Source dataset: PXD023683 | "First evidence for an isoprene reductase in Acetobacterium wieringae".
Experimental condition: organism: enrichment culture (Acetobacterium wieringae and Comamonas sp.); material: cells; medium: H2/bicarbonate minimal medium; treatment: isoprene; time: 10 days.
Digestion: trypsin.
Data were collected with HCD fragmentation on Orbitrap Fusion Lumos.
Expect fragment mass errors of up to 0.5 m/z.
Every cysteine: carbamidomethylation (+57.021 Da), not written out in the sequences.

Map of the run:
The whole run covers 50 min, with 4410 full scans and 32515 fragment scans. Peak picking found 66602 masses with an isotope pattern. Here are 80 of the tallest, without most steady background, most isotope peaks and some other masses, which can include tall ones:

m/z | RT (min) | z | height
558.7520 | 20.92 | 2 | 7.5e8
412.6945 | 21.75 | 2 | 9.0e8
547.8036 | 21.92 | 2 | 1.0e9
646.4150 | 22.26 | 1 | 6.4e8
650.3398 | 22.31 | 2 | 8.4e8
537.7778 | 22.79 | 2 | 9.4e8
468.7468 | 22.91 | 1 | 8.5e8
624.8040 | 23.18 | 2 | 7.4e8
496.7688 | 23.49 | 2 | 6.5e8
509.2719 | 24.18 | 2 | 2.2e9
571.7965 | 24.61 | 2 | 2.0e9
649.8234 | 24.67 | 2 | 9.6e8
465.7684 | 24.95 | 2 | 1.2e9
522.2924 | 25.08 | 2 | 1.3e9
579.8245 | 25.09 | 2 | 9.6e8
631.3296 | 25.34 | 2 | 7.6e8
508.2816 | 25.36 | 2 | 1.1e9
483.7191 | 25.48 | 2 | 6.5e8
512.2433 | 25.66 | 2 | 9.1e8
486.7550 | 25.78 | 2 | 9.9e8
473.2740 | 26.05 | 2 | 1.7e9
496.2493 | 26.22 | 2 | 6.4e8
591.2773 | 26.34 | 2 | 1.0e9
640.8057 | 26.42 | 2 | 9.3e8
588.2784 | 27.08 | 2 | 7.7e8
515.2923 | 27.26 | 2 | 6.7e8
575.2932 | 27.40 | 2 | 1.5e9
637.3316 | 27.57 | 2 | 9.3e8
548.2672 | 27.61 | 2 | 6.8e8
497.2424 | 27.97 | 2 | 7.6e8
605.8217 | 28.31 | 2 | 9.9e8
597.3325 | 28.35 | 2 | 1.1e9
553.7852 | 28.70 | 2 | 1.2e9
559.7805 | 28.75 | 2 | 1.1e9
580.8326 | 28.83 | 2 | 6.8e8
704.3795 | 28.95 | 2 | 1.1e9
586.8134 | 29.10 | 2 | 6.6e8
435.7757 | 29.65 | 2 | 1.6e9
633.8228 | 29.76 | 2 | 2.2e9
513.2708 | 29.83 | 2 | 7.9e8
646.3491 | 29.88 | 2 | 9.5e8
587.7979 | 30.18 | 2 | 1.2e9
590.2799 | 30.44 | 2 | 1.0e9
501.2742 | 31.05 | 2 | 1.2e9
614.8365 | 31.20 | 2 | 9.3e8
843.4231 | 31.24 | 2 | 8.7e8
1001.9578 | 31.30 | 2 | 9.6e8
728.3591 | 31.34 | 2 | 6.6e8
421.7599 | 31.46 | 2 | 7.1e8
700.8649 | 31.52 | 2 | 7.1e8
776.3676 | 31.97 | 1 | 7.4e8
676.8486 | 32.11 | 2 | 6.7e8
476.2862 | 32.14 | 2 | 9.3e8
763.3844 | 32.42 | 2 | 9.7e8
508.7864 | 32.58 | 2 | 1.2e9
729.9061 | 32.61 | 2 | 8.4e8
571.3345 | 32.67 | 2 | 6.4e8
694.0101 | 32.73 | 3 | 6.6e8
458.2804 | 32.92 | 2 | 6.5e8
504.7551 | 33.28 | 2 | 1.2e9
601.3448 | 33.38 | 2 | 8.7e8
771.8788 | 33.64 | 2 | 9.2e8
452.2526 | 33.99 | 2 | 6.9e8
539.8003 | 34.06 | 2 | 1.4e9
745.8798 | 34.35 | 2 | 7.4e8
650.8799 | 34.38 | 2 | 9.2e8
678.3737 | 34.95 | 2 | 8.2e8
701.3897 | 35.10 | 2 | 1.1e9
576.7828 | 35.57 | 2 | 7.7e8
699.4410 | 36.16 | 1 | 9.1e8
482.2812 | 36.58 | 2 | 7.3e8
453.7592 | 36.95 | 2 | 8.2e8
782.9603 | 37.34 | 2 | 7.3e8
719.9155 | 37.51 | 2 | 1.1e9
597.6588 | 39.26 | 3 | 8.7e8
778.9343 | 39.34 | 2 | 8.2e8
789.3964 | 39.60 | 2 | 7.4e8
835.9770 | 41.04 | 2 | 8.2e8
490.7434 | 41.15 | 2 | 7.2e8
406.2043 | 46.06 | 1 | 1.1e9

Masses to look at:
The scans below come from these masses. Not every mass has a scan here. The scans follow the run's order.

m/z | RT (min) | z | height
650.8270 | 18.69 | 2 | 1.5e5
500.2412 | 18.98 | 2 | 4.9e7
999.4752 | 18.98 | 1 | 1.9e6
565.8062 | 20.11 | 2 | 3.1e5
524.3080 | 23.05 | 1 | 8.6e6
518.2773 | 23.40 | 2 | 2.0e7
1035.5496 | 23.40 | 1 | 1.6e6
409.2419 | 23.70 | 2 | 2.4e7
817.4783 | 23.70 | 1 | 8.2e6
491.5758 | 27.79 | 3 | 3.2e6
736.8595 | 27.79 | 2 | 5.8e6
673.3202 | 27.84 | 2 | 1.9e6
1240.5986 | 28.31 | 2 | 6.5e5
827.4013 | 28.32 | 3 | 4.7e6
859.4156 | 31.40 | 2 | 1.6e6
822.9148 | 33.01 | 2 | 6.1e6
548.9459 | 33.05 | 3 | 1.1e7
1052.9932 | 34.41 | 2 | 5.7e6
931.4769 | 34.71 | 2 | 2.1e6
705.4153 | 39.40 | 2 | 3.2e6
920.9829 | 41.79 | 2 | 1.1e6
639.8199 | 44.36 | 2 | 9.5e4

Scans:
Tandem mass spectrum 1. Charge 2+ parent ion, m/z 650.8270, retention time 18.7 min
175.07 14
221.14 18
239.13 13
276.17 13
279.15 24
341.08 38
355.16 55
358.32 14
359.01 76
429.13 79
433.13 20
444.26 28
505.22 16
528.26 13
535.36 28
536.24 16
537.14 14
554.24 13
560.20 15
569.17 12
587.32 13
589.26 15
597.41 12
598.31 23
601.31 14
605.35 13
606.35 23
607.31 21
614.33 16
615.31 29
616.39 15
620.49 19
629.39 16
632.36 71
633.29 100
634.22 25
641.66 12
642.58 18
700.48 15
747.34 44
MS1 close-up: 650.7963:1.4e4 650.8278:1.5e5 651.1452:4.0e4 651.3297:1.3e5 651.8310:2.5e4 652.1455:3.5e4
Candidates:
1. YVYGADGMRLR, leaning, 65%
Matched peaks:
175.07 y1
444.26 y3
554.24 b5
615.31 y5-NH3
616.39 y5-NH3 isotope
632.36 y5
641.66 p-H2O++
747.34 y6

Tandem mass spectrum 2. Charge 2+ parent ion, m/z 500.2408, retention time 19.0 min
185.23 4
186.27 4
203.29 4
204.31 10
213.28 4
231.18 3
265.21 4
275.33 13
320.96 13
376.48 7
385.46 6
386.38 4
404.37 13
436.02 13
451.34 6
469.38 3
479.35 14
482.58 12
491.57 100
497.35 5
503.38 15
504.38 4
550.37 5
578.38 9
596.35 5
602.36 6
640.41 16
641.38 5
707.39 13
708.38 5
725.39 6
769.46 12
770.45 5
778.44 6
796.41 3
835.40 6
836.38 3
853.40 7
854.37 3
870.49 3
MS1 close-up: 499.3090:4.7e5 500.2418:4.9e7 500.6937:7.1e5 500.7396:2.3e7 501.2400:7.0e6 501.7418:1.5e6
Candidates:
1. ETEHVEAGK, confident, 99%
Matched peaks:
204.31 y2
213.28 b2-H2O
231.18 b2
275.33 y3
320.96 y6++
385.46 y7++
404.37 y4
436.02 y8++
469.38 a4
479.35 b4-H2O
491.57 p-H2O++
497.35 b4
503.38 y5
504.38 y5 isotope
578.38 b5-H2O
596.35 b5
640.41 y6
641.38 y6 isotope
707.39 b6-H2O
708.38 b6-H2O isotope
725.39 b6
769.46 y7
770.45 y7 isotope
778.44 b7-H2O
796.41 b7
835.40 b8-H2O
836.38 b8-H2O isotope
853.40 b8
854.37 b8 isotope
870.49 y8

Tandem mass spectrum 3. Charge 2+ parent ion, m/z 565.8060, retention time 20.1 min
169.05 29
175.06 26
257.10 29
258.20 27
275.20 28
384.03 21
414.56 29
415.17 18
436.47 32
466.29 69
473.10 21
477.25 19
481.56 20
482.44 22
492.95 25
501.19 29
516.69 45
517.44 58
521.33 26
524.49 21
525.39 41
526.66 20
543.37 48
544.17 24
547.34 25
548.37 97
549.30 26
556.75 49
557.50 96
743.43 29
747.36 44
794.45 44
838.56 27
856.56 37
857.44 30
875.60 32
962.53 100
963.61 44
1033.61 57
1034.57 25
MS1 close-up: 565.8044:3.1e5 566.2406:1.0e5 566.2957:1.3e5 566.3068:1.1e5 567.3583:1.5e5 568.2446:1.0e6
Candidates:
1. PASKEETIQK, confident, 99%
Matched peaks:
169.05 b2
257.10 y2-H2O or b5++
275.20 y2
384.03 b4
492.95 b9++
517.44 y9++
556.75 p-H2O++
743.43 b7
747.36 y6
838.56 b8-H2O
856.56 b8
875.60 y7
962.53 y8
963.61 y8 isotope
1033.61 y9
1034.57 y9 isotope

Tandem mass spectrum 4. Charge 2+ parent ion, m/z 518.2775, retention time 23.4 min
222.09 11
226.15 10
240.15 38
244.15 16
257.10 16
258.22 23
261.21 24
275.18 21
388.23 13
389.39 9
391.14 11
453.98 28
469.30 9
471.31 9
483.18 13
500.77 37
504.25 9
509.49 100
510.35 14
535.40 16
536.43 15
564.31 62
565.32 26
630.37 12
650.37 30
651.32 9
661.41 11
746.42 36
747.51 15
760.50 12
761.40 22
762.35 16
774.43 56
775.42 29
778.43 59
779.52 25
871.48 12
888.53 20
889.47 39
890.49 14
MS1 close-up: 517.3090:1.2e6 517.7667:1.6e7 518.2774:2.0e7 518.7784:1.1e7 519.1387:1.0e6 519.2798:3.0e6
Candidates:
1. EKQDFIQK, confident, 99%
Matched peaks:
240.15 b2-H2O
257.10 y2-H2O
258.22 b2
275.18 y2
388.23 y3
453.98 y7++
483.18 b4-H2O
509.49 p-H2O++
535.40 y4
630.37 b5-H2O
650.37 y5
651.32 y5 isotope
761.40 b6
778.43 y6
779.52 y6 isotope
871.48 b7-H2O
888.53 y7-H2O
889.47 b7
890.49 b7 isotope

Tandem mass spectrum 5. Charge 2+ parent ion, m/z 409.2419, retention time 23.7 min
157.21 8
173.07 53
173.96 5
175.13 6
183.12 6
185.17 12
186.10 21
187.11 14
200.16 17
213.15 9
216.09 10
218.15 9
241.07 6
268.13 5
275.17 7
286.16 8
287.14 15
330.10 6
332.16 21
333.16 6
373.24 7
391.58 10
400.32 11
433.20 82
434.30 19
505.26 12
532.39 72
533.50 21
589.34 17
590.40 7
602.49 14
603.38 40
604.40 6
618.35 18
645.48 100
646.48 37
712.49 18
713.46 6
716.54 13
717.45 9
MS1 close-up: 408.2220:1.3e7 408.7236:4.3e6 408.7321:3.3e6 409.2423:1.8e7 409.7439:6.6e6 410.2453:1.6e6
Candidates:
1. TALVTGGAK, confident, 99%
Matched peaks:
173.07 b2
200.16 y2-H2O
218.15 y2
268.13 b3-H2O
275.17 y3
286.16 b3
332.16 y4
400.32 p-H2O++
433.20 y5
434.30 y5 isotope
532.39 y6
533.50 y6 isotope
645.48 y7
646.48 y7 isotope
716.54 y8

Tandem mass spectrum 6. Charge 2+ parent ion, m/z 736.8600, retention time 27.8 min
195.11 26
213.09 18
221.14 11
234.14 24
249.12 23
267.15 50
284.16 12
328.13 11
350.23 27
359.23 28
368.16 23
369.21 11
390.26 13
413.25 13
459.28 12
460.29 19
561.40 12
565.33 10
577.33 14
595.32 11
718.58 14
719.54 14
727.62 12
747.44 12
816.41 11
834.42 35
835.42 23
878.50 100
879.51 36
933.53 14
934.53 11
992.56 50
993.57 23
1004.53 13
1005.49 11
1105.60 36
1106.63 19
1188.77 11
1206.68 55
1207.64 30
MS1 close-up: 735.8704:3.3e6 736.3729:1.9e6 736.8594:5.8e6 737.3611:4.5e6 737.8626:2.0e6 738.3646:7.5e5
Candidates:
1. EHTLNPSEINYR, confident, 99%
Matched peaks:
249.12 b2-H2O
267.15 b2
350.23 b3-H2O
368.16 b3
390.26 b7++
565.33 y4
577.33 b5-H2O
595.32 b5
878.50 y7
879.51 y7 isotope
992.56 y8
993.57 y8 isotope
1004.53 b9-NH3
1105.60 y9
1106.63 y9 isotope
1206.68 y10
1207.64 y10 isotope

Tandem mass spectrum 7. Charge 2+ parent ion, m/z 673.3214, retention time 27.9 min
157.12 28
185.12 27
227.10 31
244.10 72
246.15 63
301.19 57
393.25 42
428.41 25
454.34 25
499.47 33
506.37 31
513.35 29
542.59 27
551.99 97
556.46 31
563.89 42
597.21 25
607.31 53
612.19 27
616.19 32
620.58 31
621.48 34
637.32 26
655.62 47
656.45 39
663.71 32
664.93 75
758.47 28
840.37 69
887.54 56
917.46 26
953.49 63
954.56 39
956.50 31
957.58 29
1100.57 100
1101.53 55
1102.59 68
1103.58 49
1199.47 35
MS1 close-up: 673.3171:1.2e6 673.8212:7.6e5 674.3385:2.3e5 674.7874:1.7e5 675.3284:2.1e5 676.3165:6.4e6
Candidates:
1. DQSQEHDIFVK, confident, 99%
Matched peaks:
227.10 b2-NH3
244.10 b2
246.15 y2
393.25 y3
506.37 y4
551.99 y9++
616.19 y10++
621.48 y5
758.47 y6
840.37 b7
887.54 y7
953.49 b8
954.56 b8 isotope
1100.57 b9
1101.53 b9 isotope
1102.59 y9
1103.58 y9 isotope
1199.47 b10

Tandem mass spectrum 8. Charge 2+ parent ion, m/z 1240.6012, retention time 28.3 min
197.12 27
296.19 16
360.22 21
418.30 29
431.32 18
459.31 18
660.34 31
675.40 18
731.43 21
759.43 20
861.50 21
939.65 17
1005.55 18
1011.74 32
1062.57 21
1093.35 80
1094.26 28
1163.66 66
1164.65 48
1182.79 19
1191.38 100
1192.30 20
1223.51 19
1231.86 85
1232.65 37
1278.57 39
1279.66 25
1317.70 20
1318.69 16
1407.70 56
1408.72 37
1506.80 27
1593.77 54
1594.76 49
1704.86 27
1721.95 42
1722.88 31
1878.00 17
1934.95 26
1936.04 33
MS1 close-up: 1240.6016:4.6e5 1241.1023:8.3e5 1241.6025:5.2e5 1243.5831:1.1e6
Candidates:
1. VPVYSGGVQSVEDTGGSGEKESVGR, confident, 99%
Matched peaks:
197.12 b2
296.19 b3
418.30 y4
431.32 a4
459.31 b4
660.34 b7
675.40 y6
731.43 a8
759.43 b8
861.50 y8
939.65 y19++
1005.55 y10
1011.74 y21++
1062.57 y11
1093.35 y22++
1163.66 y12
1164.65 y12 isotope
1191.38 y24++
1231.86 p-H2O++
1278.57 y13
1279.66 y13 isotope
1317.70 b13
1318.69 b13 isotope
1407.70 y14
1408.72 y14 isotope
1506.80 y15
1593.77 y16
1594.76 y16 isotope
1704.86 y17-NH3
1721.95 y17
1722.88 y17 isotope
1878.00 y19
1934.95 y20
1936.04 y20 isotope

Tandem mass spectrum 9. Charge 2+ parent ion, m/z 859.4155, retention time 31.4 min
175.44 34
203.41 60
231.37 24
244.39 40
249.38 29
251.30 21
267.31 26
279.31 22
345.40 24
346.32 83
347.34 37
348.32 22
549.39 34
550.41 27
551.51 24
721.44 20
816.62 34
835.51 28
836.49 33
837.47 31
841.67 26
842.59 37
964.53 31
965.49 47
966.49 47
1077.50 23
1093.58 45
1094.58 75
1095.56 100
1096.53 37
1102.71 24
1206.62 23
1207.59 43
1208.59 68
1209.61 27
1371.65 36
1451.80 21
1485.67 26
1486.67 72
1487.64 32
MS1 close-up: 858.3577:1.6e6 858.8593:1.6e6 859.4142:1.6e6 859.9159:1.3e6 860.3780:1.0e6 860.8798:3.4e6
Candidates:
1. EHGEYSTNIAMQLPK, tentative, 60%
Matched peaks:
244.39 y2
267.31 b2
1102.71 y10
1451.80 y13

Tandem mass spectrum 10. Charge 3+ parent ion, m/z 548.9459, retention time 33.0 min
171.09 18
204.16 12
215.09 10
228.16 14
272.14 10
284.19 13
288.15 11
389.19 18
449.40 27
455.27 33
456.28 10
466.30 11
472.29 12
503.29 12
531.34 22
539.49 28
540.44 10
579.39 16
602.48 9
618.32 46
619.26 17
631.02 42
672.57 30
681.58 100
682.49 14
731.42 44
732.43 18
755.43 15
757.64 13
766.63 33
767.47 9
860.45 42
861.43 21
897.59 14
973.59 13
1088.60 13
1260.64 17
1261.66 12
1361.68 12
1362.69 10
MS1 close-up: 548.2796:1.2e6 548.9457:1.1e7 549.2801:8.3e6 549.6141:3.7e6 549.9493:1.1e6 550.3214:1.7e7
Candidates:
1. LGITGDDLELYGNHK, confident, 99%
Matched peaks:
171.09 b2
228.16 y4++
284.19 y2 or b3
455.27 y4
456.28 y4 isotope
602.48 y10++
618.32 y5
619.26 y5 isotope
631.02 y11++
672.57 b13-H2O++ or y12-H2O++
681.58 y12++ or b13++
731.42 y6
732.43 y6 isotope
757.64 y14-H2O++
766.63 y14++
860.45 y7
861.43 y7 isotope
973.59 y8
1088.60 y9
1260.64 y11
1261.66 y11 isotope
1361.68 y12 or b13

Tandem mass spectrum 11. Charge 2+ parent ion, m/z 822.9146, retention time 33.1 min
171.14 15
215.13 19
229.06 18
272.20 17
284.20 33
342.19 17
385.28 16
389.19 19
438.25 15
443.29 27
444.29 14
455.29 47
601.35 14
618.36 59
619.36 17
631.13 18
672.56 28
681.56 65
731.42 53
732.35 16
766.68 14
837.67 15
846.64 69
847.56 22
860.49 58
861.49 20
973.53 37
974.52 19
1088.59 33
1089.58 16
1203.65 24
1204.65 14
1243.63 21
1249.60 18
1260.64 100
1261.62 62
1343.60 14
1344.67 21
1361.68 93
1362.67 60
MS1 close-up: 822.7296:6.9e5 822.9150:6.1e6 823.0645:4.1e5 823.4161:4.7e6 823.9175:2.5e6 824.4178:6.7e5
The same neutral mass as scan 10, at another charge and at about the same time. Shared peaks include that scan's y5, y6, y7, y8, y9, y11, y11++ and y14++.
Candidates:
1. LGITGDDLELYGNHK, confident, 99%
Matched peaks:
171.14 b2
284.20 y2 or b3
385.28 b4
438.25 y4-NH3
455.29 y4
601.35 y5-NH3
618.36 y5
619.36 y5 isotope
631.13 y11++
672.56 y12-H2O++ or b7
681.56 y12++
731.42 y6
732.35 y6 isotope
766.68 y14++
860.49 y7
861.49 y7 isotope
973.53 y8
974.52 y8 isotope
1088.59 y9
1089.58 y9 isotope
1203.65 y10
1204.65 y10 isotope
1243.63 y11-NH3
1260.64 y11
1261.62 y11 isotope
1343.60 b13-H2O or y12-H2O
1344.67 b13-NH3 or y12-NH3
1361.68 y12
1362.67 y12 isotope

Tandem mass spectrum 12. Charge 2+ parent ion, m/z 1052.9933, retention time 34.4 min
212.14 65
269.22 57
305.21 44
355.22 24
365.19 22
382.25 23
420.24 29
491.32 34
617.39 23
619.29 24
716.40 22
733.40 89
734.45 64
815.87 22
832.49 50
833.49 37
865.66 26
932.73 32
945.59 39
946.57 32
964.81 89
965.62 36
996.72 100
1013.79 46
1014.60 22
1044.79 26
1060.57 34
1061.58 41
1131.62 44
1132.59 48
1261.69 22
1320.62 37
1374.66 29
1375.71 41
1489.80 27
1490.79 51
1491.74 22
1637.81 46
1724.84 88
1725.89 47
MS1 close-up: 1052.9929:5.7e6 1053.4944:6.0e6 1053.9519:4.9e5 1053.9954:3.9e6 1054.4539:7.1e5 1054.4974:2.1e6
Candidates:
1. NPGLSFDNEADLVNQADGTK, confident, 99%
Matched peaks:
212.14 b2
269.22 b3
305.21 y3
365.19 b4-NH3
382.25 b4
420.24 y4
491.32 y5
619.29 y6
716.40 y7-NH3
733.40 y7
832.49 y8
945.59 y9
1060.57 y10
1131.62 y11
1374.66 y13
1489.80 y14

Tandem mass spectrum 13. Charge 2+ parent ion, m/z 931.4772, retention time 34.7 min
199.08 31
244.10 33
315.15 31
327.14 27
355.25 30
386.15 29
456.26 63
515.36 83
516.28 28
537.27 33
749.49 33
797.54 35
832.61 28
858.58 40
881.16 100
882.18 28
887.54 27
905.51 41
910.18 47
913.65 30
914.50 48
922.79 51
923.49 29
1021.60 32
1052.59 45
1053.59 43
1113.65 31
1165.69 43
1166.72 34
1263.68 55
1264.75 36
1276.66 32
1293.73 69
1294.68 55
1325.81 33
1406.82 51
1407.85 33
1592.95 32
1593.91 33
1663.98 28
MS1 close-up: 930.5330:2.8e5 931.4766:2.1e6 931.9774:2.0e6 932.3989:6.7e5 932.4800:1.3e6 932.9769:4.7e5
Candidates:
1. TPAGEIQLFRPDENFK, confident, 99%
Matched peaks:
199.08 b2
327.14 b4
456.26 b5
537.27 y4
749.49 y6
832.61 y14++
858.58 b15++
881.16 y15++
887.54 y7-H2O
905.51 y7
922.79 p-H2O++
1052.59 y8
1113.65 b10
1165.69 y9
1166.72 y9 isotope
1293.73 y10
1294.68 y10 isotope
1325.81 b12
1406.82 y11
1407.85 y11 isotope
1592.95 y13
1593.91 y13 isotope
1663.98 y14

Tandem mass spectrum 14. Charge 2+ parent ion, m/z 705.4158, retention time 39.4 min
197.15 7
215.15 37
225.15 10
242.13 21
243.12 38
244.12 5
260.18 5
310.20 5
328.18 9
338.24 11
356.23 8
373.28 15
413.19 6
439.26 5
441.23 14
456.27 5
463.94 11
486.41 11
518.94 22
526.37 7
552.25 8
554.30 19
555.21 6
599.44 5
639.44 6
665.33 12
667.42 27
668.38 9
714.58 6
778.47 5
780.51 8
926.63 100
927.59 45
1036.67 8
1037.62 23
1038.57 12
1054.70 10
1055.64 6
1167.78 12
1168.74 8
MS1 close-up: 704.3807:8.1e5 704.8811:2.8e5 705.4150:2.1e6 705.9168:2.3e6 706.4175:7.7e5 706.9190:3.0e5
Candidates:
1. EIIQPDDIILIK, confident, 99%
Matched peaks:
215.15 a2
225.15 b2-H2O
243.12 b2
260.18 y2
328.18 a3
338.24 b3-H2O
356.23 b3
373.28 y3
456.27 a4
463.94 y8++
486.41 y4
518.94 y9-H2O++
599.44 y5
714.58 y6
926.63 y8
927.59 y8 isotope
1036.67 y9-H2O
1037.62 b9
1038.57 b9 isotope
1054.70 y9
1055.64 y9 isotope
1167.78 y10
1168.74 y10 isotope

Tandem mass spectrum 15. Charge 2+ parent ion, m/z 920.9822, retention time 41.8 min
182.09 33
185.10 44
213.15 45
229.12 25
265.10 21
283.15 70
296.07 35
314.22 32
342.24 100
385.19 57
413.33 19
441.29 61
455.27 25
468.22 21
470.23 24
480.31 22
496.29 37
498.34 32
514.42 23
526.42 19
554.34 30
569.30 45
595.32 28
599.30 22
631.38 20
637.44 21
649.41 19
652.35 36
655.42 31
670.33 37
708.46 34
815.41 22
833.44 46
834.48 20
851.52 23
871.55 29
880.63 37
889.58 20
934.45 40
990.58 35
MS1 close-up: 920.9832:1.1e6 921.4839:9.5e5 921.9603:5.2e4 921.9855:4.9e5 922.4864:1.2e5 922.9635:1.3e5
Candidates:
1. LVEVLTAYTPSEALATY, confident, 99%
Matched peaks:
182.09 y1
185.10 a2
213.15 b2
265.10 y2-H2O
283.15 y2
314.22 a3
342.24 b3
413.33 a4
441.29 b4
526.42 a5
554.34 b5
637.44 b6-H2O
649.41 y6-H2O
655.42 b6
708.46 b7-H2O
851.52 y8
871.55 b8-H2O
889.58 b8
990.58 b9

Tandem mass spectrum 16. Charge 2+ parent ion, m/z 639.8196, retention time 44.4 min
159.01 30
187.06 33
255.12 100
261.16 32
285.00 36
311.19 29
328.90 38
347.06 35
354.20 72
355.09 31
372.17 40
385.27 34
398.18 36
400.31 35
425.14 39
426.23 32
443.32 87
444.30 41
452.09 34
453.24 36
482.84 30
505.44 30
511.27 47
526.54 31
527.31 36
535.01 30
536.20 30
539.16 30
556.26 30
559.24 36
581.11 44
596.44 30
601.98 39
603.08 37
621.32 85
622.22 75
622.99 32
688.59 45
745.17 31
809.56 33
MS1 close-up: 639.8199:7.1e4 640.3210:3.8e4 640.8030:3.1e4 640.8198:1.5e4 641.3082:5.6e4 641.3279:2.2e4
Candidates: not identified

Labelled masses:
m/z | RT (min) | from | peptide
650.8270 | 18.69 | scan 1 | YVYGADGMRLR (uncertain)
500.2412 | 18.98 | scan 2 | ETEHVEAGK
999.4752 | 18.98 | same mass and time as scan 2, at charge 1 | ETEHVEAGK
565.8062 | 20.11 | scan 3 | PASKEETIQK
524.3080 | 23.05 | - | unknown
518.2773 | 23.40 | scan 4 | EKQDFIQK
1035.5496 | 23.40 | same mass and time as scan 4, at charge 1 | EKQDFIQK
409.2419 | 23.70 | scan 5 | TALVTGGAK
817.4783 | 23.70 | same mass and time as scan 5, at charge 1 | TALVTGGAK
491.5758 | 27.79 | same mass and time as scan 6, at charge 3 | EHTLNPSEINYR
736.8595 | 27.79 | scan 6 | EHTLNPSEINYR
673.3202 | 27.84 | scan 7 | DQSQEHDIFVK
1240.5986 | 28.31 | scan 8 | VPVYSGGVQSVEDTGGSGEKESVGR
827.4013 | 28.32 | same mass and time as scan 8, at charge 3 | VPVYSGGVQSVEDTGGSGEKESVGR
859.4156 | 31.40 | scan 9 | EHGEYSTNIAMQLPK (uncertain)
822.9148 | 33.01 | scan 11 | LGITGDDLELYGNHK
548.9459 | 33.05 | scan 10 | LGITGDDLELYGNHK
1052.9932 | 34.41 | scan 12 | NPGLSFDNEADLVNQADGTK
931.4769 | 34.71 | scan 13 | TPAGEIQLFRPDENFK
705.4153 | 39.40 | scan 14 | EIIQPDDIILIK
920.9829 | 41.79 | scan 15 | LVEVLTAYTPSEALATY
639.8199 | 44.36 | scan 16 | unknown